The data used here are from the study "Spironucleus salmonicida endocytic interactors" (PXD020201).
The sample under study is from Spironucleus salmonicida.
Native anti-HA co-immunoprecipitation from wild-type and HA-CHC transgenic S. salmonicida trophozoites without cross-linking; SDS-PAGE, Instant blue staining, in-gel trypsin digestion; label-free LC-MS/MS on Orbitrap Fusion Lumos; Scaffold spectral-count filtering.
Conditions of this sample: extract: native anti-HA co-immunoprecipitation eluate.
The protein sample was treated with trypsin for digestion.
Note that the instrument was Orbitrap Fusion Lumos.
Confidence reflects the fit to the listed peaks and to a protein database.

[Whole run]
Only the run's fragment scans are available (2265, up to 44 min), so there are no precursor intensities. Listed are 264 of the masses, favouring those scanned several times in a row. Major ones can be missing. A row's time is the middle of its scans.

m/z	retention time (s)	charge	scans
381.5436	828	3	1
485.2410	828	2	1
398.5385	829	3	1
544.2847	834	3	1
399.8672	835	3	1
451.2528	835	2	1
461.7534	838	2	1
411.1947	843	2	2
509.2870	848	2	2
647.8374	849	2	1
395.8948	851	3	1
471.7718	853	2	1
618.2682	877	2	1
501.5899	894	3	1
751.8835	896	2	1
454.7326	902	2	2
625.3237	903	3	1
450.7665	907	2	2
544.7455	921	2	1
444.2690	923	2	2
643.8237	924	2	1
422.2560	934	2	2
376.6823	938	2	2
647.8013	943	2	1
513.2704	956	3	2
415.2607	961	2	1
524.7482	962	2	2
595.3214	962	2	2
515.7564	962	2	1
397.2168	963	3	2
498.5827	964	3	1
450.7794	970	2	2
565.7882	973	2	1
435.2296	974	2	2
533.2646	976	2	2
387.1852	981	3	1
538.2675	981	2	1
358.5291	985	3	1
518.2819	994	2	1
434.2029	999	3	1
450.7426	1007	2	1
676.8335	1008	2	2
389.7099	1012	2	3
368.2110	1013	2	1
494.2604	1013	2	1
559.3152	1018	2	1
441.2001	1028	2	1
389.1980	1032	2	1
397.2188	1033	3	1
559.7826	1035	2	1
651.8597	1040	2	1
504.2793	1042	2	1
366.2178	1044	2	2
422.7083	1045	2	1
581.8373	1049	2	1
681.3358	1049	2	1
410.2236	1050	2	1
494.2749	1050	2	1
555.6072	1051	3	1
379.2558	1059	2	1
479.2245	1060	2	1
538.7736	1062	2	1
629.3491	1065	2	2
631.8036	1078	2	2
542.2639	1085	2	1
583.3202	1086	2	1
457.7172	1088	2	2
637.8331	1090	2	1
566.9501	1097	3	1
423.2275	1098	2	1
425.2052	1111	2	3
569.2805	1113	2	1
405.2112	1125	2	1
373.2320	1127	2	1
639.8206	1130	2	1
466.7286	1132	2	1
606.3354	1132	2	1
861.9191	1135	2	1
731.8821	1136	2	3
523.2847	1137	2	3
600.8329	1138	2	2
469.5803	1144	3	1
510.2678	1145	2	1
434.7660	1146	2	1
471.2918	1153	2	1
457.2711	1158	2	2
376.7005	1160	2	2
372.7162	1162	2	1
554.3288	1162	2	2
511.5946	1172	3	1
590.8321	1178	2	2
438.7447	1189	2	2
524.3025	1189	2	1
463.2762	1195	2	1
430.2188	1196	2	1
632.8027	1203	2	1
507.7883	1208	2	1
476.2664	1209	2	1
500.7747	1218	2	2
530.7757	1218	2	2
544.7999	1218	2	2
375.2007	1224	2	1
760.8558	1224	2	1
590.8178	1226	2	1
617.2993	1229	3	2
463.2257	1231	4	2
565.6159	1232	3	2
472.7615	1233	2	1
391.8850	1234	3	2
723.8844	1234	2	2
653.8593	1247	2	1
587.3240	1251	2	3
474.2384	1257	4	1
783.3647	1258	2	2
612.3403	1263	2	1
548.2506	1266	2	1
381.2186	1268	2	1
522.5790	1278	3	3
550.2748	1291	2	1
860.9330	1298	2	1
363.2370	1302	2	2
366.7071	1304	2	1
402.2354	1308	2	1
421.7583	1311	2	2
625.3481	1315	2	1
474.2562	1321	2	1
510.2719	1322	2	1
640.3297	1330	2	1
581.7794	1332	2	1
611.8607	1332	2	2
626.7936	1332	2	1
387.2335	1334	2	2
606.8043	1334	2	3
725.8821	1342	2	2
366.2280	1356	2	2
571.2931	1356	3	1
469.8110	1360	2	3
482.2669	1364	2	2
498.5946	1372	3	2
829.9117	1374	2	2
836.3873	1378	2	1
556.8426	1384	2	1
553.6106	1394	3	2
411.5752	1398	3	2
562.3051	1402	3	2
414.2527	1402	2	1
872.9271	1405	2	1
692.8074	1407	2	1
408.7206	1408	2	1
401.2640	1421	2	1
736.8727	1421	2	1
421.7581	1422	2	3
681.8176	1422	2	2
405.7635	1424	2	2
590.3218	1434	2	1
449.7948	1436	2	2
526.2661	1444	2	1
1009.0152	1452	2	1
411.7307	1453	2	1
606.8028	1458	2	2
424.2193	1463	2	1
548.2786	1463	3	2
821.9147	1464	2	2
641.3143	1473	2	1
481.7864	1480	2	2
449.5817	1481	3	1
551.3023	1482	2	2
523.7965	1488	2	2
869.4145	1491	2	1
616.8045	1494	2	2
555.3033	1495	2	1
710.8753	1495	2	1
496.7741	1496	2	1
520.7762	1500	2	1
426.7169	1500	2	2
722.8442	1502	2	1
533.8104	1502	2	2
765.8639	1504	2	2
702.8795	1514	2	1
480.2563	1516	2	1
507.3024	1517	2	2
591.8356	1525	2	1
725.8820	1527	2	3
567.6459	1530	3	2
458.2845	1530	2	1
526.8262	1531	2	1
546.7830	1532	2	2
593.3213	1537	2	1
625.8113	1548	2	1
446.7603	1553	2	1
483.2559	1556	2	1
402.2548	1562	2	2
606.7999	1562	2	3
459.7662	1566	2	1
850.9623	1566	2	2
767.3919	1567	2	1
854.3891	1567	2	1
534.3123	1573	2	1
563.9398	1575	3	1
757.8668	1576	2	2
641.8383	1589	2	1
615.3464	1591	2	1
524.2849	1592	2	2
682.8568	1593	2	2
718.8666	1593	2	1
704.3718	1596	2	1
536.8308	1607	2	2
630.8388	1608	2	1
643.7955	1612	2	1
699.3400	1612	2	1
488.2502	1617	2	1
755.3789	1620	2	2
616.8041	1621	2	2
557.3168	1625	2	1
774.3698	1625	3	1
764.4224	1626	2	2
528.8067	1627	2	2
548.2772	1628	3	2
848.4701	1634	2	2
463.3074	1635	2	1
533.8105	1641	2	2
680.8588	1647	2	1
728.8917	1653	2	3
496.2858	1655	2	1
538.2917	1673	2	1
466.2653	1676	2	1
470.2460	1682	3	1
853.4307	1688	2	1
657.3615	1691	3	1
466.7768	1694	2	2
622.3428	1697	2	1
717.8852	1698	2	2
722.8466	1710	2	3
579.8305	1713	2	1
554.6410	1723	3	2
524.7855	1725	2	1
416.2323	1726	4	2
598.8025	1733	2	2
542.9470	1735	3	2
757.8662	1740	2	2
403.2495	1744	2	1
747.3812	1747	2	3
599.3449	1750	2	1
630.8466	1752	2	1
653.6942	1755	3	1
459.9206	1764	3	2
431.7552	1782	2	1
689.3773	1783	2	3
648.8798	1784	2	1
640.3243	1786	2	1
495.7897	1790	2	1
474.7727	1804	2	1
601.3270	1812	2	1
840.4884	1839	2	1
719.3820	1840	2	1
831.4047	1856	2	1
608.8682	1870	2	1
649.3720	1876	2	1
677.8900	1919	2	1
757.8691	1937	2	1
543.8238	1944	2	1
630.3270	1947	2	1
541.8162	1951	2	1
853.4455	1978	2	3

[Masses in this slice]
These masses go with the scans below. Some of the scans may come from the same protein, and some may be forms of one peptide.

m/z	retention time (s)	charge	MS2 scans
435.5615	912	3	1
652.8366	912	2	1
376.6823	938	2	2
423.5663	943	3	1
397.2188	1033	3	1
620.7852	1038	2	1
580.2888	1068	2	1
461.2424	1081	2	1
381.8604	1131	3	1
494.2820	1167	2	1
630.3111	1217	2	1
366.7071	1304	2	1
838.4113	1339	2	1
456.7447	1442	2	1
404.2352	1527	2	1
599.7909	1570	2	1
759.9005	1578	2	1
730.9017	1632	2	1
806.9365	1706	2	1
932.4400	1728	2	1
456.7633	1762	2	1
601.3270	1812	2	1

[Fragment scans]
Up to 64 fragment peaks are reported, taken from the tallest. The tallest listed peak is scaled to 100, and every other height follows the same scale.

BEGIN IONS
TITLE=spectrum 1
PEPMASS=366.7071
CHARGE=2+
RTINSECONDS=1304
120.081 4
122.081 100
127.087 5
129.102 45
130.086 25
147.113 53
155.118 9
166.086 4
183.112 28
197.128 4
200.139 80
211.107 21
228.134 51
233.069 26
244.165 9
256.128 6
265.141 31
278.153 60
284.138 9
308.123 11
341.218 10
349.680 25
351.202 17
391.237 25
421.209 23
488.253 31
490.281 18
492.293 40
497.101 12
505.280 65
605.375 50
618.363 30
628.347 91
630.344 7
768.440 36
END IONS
Annotated peaks: no ion series assigned
Assignment: unidentified

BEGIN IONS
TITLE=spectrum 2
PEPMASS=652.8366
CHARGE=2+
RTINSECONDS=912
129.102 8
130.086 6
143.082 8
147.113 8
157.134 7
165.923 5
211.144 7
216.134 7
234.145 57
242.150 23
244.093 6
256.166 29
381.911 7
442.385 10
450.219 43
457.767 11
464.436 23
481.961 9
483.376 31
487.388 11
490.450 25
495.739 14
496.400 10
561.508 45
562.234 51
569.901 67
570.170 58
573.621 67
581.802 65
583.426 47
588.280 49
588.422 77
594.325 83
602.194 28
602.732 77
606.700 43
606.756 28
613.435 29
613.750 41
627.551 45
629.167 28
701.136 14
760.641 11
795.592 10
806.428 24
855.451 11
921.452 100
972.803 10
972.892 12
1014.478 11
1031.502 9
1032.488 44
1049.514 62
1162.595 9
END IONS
Annotated peaks: 129.10 (y1-H2O) | 130.09 (y1-NH3) | 143.08 (b2) | 147.11 (y1) | 216.13 (y2-H2O) | 234.15 (y2) | 256.17 (b3) | 450.22 (y4) | 581.80 (y10^2) | 806.43 (y7) | 855.45 (b8) | 921.45 (y8) | 1031.50 (y9-H2O) | 1032.49 (y9-NH3) | 1049.51 (y9) | 1162.60 (y10)
Assignment: AAIQDDKISESK
Match confidence: secure
From: Uncharacterized protein (SS50377_16783, V6LSI5)

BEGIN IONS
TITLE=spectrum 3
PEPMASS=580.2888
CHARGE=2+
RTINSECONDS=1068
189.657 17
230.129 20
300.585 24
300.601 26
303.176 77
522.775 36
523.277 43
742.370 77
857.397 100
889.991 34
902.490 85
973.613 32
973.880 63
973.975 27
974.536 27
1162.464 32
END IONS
Annotated peaks: no ion series assigned
Assignment: none found

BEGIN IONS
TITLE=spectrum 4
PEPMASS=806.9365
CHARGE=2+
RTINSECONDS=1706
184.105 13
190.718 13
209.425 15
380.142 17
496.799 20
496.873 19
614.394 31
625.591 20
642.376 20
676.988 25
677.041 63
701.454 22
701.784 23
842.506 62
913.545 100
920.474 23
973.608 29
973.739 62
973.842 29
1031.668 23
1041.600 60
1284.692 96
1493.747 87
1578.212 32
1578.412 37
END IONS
Annotated peaks: 614.39 (y6) | 842.51 (y8) | 913.55 (y9) | 1041.60 (y10) | 1284.69 (y12)
Assignment: SLQDQQADIALAAIR
Match confidence: probable
From: Uncharacterized protein (SS50377_16783, V6LSI5)

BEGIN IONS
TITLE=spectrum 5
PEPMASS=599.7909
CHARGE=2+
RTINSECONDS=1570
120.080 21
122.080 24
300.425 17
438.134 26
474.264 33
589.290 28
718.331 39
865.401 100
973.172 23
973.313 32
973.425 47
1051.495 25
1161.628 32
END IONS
Annotated peaks: 120.08 (imm(F)) | 474.26 (y4) | 589.29 (y5) | 718.33 (y6) | 865.40 (y7) | 1051.50 (y9)
Assignment: FSVFEDTPTR
Match confidence: secure
From: Alanine--tRNA ligase (SS50377_12389, V6LRW9)

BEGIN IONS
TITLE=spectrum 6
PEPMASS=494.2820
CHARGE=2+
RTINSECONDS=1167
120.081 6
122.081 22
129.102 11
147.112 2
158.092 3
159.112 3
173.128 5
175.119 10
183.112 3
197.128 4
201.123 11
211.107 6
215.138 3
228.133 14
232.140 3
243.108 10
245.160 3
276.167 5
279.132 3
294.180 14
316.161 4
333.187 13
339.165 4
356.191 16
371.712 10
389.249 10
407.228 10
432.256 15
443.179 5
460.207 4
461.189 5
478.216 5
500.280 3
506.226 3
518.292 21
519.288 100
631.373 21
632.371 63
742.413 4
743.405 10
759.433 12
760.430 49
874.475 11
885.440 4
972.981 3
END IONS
Annotated peaks: 158.09 (y1-NH3) | 173.13 (LS-CO internal) | 175.12 (y1) | 183.11 (LS-H2O internal) | 201.12 (LS internal) | 211.11 (b2-NH3) | 228.13 (b2) | 232.14 (y2) | 243.11 (NQ internal) | 316.16 (y3-NH3) | 333.19 (y3) | 339.17 (b3-NH3) | 356.19 (b3) | 371.71 (y7-H2O^2) | 432.26 (y4) | 519.29 (y5) | 632.37 (y6) | 742.41 (y7-H2O) | 743.41 (y7-NH3) | 760.43 (y7) | 874.48 (y8)
Assignment: LNQLSVTGR
Match confidence: secure
From: Uncharacterized protein (SS50377_20008, A0A9P8S141)

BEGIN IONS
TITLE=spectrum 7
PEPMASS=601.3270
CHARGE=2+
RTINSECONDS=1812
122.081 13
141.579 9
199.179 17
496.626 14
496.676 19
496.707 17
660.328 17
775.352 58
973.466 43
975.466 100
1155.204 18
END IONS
Annotated peaks: 199.18 (a2) | 660.33 (y6) | 775.35 (y7) | 975.47 (y9)
Assignment: LLSLDDLADAR
Match confidence: probable
From: AP complex subunit beta (SS50377_11226, V6M5H2)

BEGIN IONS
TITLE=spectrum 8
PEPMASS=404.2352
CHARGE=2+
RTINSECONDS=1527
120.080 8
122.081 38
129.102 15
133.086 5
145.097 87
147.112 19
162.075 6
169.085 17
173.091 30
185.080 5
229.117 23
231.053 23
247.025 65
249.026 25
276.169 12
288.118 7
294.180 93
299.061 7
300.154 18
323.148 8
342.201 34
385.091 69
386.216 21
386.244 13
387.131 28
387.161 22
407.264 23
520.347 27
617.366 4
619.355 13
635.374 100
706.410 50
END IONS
Annotated peaks: 120.08 (imm(F)) | 129.10 (y1-H2O) | 145.10 (a2) | 147.11 (y1) | 173.09 (b2) | 229.12 (DL internal) | 276.17 (y2-H2O) | 288.12 (b3) | 294.18 (y2) | 300.15 (ADL internal) | 342.20 (DLI internal) | 407.26 (y3) | 520.35 (y4) | 617.37 (y5-H2O) | 635.37 (y5) | 706.41 (y6)
Assignment: TADLIFK
Match confidence: secure
From: Uncharacterized protein (SS50377_20008, A0A9P8S141)

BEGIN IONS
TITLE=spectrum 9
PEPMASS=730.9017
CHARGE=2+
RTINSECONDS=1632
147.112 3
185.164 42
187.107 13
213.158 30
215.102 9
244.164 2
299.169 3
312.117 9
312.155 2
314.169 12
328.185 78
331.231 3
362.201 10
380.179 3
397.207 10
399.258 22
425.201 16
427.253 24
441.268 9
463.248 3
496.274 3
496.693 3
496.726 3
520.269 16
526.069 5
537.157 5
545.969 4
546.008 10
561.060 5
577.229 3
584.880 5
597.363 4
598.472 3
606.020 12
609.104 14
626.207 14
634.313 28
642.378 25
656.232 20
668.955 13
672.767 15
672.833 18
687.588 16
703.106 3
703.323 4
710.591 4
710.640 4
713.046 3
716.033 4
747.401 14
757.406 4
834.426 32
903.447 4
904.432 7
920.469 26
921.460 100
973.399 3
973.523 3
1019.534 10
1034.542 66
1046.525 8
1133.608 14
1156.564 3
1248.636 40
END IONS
Annotated peaks: 147.11 (y1) | 185.16 (a2) | 187.11 (VD-CO internal) | 213.16 (b2) | 215.10 (VD internal) | 314.17 (VDV internal) | 328.19 (b3) | 362.20 (y3) | 399.26 (a4) | 427.25 (b4) | 463.25 (y4) | 520.27 (y5) | 634.31 (y6) | 747.40 (y7) | 834.43 (y8) | 903.45 (y9-H2O) | 904.43 (y9-NH3) | 921.46 (y9) | 1034.54 (y10) | 1133.61 (y11) | 1248.64 (y12)
Assignment: IVDVLSSINGTSQK
Match confidence: secure
From: Uncharacterized protein (SS50377_16783, V6LSI5)

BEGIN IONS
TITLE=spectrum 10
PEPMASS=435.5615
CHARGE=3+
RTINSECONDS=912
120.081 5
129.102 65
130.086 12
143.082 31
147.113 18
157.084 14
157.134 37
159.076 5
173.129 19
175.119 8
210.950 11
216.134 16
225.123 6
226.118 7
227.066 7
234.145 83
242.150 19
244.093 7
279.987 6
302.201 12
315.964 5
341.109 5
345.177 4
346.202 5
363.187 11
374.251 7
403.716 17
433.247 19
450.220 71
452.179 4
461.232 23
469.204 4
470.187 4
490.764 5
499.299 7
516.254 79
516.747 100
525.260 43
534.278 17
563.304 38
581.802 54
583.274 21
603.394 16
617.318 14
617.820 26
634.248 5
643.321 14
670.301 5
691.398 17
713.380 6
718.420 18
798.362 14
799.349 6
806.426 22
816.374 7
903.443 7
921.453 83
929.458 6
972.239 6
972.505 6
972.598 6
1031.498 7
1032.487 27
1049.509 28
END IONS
The same neutral mass as scan 2, in a different charge state and at about the same time. The peaks in common include scan 2's b2, y1, y2, y4, y7, y8, y9 and y10^2.
Annotated peaks: 129.10 (y1-H2O) | 130.09 (y1-NH3) | 143.08 (b2) | 147.11 (y1) | 216.13 (y2-H2O) | 234.15 (y2) | 242.15 (IQ internal) | 244.09 (QD internal) | 345.18 (y3-H2O) | 346.20 (y6^2) | 363.19 (y3) | 403.72 (y7^2) | 450.22 (y4) | 461.23 (y8^2) | 516.25 (y9-H2O^2) | 516.75 (y9-NH3^2) | 525.26 (y9^2) | 563.30 (y5) | 581.80 (y10^2) | 617.32 (y11^2) | 691.40 (y6) | 806.43 (y7) | 903.44 (y8-H2O) | 921.45 (y8) | 1031.50 (y9-H2O) | 1032.49 (y9-NH3) | 1049.51 (y9)
Assignment: AAIQDDKISESK
Match confidence: secure
From: Uncharacterized protein (SS50377_16783, V6LSI5)

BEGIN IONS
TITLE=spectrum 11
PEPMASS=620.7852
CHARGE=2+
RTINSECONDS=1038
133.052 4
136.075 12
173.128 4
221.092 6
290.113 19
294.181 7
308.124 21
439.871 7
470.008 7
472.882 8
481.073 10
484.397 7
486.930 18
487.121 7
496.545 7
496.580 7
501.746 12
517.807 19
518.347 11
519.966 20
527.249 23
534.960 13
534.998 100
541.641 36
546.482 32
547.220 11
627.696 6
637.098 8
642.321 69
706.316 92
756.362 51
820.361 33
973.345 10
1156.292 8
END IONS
Annotated peaks: 136.08 (imm(Y)) | 221.09 (b2) | 290.11 (b3-H2O) | 308.12 (b3) | 501.75 (y9-H2O^2) | 642.32 (y6-CH4SO) | 706.32 (y6) | 756.36 (y7-CH4SO) | 820.36 (y7)
Assignment: YGSINPETGM[Oxidation]R
Match confidence: probable
From: Uncharacterized protein (SS50377_16783, V6LSI5)

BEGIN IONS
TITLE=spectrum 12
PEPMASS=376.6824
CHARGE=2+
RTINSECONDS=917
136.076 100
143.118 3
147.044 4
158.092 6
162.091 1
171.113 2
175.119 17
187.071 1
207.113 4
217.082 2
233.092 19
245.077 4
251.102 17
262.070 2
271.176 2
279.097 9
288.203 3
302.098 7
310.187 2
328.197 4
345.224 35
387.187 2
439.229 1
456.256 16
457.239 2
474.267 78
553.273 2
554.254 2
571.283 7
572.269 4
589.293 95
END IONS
Annotated peaks: no ion series assigned
Assignment: unknown

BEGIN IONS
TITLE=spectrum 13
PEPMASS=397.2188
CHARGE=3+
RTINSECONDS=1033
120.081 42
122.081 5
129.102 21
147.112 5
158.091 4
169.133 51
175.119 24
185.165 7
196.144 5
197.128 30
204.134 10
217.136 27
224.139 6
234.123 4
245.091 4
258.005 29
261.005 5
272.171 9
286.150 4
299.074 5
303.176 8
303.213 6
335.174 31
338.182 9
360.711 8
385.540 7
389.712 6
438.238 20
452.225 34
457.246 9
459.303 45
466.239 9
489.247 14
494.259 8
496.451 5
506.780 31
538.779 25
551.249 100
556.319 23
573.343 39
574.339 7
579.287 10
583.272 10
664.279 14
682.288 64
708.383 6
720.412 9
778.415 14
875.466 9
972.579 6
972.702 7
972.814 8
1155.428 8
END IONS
Annotated peaks: 120.08 (imm(F)) | 158.09 (y1-NH3) | 175.12 (y1) | 224.14 (b2-H2O) | 303.21 (y2) | 338.18 (b3-H2O) | 360.71 (y6^2) | 452.23 (b4-H2O) | 459.30 (y4) | 466.24 (y8-NH3^2) | 489.25 (LNNF internal) | 556.32 (y5-NH3) | 573.34 (y5) | 720.41 (y6)
Assignment: QLNNFNGVKR
Match confidence: secure
From: Uncharacterized protein (SS50377_20008, A0A9P8S141)

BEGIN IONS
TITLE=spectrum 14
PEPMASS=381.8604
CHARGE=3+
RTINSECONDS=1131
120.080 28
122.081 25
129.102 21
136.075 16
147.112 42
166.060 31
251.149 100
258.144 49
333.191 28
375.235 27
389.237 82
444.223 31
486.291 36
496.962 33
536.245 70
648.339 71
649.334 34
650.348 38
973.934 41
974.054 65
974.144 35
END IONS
Annotated peaks: 129.10 (y1-H2O) | 136.08 (imm(Y)) | 147.11 (y1) | 251.15 (b2) | 258.14 (y2-H2O) | 389.24 (y3) | 486.29 (y4)
Assignment: IHYDEPLEK
Match confidence: probable
From: Uncharacterized protein (SS50377_16783, V6LSI5)

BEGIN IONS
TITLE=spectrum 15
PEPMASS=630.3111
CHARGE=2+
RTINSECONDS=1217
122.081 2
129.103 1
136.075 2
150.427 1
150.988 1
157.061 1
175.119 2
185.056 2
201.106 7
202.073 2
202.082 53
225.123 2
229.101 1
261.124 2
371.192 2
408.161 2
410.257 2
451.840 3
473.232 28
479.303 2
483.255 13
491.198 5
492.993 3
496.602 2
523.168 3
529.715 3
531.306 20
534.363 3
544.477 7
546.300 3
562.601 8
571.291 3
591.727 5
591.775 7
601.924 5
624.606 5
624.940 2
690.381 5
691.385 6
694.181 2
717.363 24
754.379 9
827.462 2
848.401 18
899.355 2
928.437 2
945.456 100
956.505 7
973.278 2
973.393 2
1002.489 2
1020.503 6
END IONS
Annotated peaks: 175.12 (y1) | 185.06 (b2-NH3) | 201.11 (PM-CO internal) | 202.08 (b2) | 229.10 (PM internal) | 473.23 (y9^2) | 546.30 (y5) | 717.36 (y7) | 848.40 (y8) | 928.44 (y9-NH3) | 945.46 (y9)
Assignment: SNIPMGNSNLGR
Match confidence: secure
From: Uncharacterized protein (SS50377_16783, V6LSI5)

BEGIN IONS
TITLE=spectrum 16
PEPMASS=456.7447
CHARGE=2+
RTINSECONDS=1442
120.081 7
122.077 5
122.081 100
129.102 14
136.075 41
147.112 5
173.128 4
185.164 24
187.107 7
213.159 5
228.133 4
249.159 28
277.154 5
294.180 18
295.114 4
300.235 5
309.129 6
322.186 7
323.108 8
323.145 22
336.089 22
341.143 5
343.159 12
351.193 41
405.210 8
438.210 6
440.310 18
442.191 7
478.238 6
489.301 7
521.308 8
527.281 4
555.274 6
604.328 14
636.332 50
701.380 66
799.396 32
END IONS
Annotated peaks: 120.08 (imm(F)) | 129.10 (y1-H2O) | 136.08 (imm(Y)) | 147.11 (y1) | 249.16 (a2) | 277.15 (b2) | 294.18 (y2) | 343.16 (DVQ internal) | 405.21 (y3-NH3) | 521.31 (y4) | 636.33 (y5) | 799.40 (y6)
Assignment: LYDVQFK
Match confidence: secure
From: a variant or close relative of Uncharacterized protein (SS50377_20008, A0A9P8S141)

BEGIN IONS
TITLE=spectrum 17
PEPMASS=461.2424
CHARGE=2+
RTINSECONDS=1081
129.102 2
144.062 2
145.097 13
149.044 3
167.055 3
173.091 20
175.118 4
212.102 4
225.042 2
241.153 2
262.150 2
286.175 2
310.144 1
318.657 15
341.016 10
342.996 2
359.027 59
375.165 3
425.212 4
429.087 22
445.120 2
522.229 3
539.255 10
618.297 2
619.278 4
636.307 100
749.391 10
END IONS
Annotated peaks: 145.10 (a2) | 173.09 (b2) | 175.12 (y1) | 212.10 (PN internal) | 262.15 (y2) | 286.18 (b3) | 310.14 (y5-NH3^2) | 318.66 (y5^2) | 375.17 (PNY internal) | 425.21 (y3) | 522.23 (y4-NH3) | 539.26 (y4) | 618.30 (y5-H2O) | 619.28 (y5-NH3) | 636.31 (y5) | 749.39 (y6)
Assignment: TAIPNYSR
Match confidence: secure
From: Uncharacterized protein (SS50377_16783, V6LSI5)

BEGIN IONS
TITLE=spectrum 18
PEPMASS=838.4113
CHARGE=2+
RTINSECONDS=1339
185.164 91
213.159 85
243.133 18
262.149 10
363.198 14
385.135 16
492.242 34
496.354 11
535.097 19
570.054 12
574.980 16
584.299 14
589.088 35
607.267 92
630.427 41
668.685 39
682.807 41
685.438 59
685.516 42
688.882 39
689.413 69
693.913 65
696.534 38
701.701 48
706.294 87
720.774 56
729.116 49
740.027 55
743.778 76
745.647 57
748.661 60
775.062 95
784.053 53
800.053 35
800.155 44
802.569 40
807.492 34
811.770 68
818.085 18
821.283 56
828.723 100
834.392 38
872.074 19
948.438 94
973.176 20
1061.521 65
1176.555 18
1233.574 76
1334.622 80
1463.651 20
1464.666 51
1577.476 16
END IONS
Annotated peaks: 185.16 (a2) | 213.16 (b2) | 262.15 (y2) | 363.20 (y3) | 492.24 (y4) | 607.27 (y5) | 834.39 (y7) | 948.44 (y8) | 1061.52 (y9) | 1176.56 (y10) | 1233.57 (y11) | 1334.62 (y12) | 1463.65 (y13)
Assignment: VIETGDLNNIDETSR
Match confidence: secure
From: Uncharacterized protein (SS50377_16783, V6LSI5)

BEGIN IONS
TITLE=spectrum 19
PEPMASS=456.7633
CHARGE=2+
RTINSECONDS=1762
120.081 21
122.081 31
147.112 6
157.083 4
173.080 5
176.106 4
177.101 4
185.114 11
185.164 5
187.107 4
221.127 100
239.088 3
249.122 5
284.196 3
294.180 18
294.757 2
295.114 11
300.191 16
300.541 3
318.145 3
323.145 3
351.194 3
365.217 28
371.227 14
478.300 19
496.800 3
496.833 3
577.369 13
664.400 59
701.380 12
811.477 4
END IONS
Annotated peaks: 120.08 (imm(F)) | 147.11 (y1) | 187.11 (SV internal) | 221.13 (a2) | 249.12 (b2) | 284.20 (VIA internal) | 294.18 (y2) | 300.19 (SVI internal) | 318.15 (b3-H2O) | 365.22 (y3) | 371.23 (SVIA internal) | 478.30 (y4) | 577.37 (y5) | 664.40 (y6)
Assignment: TFSVIAFK
Match confidence: secure
From: Uncharacterized protein (SS50377_20008, A0A9P8S141)

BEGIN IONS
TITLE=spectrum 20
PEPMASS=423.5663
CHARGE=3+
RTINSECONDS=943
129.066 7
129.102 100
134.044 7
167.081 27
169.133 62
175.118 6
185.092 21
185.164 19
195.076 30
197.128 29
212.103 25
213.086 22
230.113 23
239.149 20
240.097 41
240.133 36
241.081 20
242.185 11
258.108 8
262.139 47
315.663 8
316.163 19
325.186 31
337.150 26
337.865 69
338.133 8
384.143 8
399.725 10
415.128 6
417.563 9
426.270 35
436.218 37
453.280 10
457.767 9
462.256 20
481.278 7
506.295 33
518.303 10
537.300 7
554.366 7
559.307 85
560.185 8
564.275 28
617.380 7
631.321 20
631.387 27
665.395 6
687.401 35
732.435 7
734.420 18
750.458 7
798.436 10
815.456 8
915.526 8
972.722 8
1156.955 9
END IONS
Annotated peaks: 134.04 (y1) | 230.11 (a2) | 240.10 (b2-H2O) | 241.08 (b2-NH3) | 258.11 (b2) | 262.14 (y2) | 325.19 (PVQ internal) | 337.15 (b3-H2O) | 337.87 (y9^3) | 338.13 (b3-NH3) | 399.73 (y7-NH3^2) | 417.56 (precursor-H2O^3) | 426.27 (KPSI internal) | 436.22 (b4-H2O) | 453.28 (PVQK internal) | 457.77 (y8^2) | 462.26 (y4) | 506.30 (y9^2) | 559.31 (y5) | 564.28 (b5-H2O) | 687.40 (y6) | 798.44 (y7-NH3) | 815.46 (y7)
Assignment: QEPVQKPSIKD
Match confidence: secure
From: Uncharacterized protein (SS50377_20008, A0A9P8S141)

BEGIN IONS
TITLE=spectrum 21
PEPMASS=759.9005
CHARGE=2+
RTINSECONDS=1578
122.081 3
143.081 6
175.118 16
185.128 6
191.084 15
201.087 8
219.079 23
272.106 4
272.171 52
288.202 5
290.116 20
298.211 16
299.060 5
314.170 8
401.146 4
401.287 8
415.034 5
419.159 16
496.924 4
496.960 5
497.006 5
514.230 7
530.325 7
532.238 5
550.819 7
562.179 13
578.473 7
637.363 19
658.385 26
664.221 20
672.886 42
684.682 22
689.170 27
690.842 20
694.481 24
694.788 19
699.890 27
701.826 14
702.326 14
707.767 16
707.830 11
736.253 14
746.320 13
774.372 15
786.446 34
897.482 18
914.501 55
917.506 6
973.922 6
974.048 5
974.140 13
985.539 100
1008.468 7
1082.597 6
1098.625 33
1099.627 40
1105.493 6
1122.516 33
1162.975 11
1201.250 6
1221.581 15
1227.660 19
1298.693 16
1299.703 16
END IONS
Annotated peaks: 175.12 (y1) | 185.13 (b2) | 272.17 (y2) | 298.21 (b3) | 774.37 (y7) | 1008.47 (y9) | 1105.49 (y10-NH3) | 1122.52 (y10) | 1221.58 (y11)
Assignment: ALIVNSFAQTSDPR
Match confidence: secure
From: Uncharacterized protein (SS50377_16783, V6LSI5)

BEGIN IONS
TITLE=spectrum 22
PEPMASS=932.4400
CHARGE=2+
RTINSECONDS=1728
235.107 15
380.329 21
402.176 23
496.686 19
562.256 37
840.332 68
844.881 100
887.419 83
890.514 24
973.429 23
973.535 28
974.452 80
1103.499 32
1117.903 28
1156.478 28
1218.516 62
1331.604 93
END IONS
Annotated peaks: 235.11 (SF internal) | 402.18 (b4-H2O) | 562.26 (y5) | 887.42 (y8) | 974.45 (y9) | 1103.50 (y10) | 1218.52 (y11) | 1331.60 (y12)
Assignment: GQSFILDESPLDGDNTR
Match confidence: probable
From: Pyruvate kinase (SS50377_16865, V6LRS9)

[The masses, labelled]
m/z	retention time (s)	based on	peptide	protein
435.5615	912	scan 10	AAIQDDKISESK	Uncharacterized protein (V6LSI5)
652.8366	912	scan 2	AAIQDDKISESK	Uncharacterized protein (V6LSI5)
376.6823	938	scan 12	unknown	-
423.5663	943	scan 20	QEPVQKPSIKD	Uncharacterized protein (A0A9P8S141)
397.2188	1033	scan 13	QLNNFNGVKR	Uncharacterized protein (A0A9P8S141)
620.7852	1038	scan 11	YGSINPETGM[Oxidation]R	Uncharacterized protein (V6LSI5)
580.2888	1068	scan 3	unknown	-
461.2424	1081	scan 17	TAIPNYSR	Uncharacterized protein (V6LSI5)
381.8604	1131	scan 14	IHYDEPLEK	Uncharacterized protein (V6LSI5)
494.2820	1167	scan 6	LNQLSVTGR	Uncharacterized protein (A0A9P8S141)
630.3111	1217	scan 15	SNIPMGNSNLGR	Uncharacterized protein (V6LSI5)
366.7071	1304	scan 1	unknown	-
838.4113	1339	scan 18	VIETGDLNNIDETSR	Uncharacterized protein (V6LSI5)
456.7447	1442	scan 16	LYDVQFK	a variant or close relative of Uncharacterized protein (A0A9P8S141)
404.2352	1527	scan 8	TADLIFK	Uncharacterized protein (A0A9P8S141)
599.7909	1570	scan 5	FSVFEDTPTR	Alanine--tRNA ligase (V6LRW9)
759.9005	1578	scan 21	ALIVNSFAQTSDPR	Uncharacterized protein (V6LSI5)
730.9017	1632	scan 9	IVDVLSSINGTSQK	Uncharacterized protein (V6LSI5)
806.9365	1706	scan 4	SLQDQQADIALAAIR	Uncharacterized protein (V6LSI5)
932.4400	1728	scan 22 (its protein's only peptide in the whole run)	GQSFILDESPLDGDNTR	Pyruvate kinase (V6LRS9) (rests on one peptide)
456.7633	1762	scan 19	TFSVIAFK	Uncharacterized protein (A0A9P8S141)
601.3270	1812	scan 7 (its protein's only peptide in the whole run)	LLSLDDLADAR	AP complex subunit beta (V6M5H2) (rests on one peptide)

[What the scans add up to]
- Scans 2, 4, 9, 10, 11, 14, 15, 17, 18 and 21: 9 peptides of Uncharacterized protein (SS50377_16783, V6LSI5). These scans cover residues 505-513, 653-667, 1181-1192, 1230-1243, 1388-1398, 1431-1442, 1503-1516, 1638-1652 and 1753-1760 of its 1823 residues.
- Scans 6, 8, 13, 16, 19 and 20: 6 peptides of Uncharacterized protein (SS50377_20008, A0A9P8S141) or of its close relatives.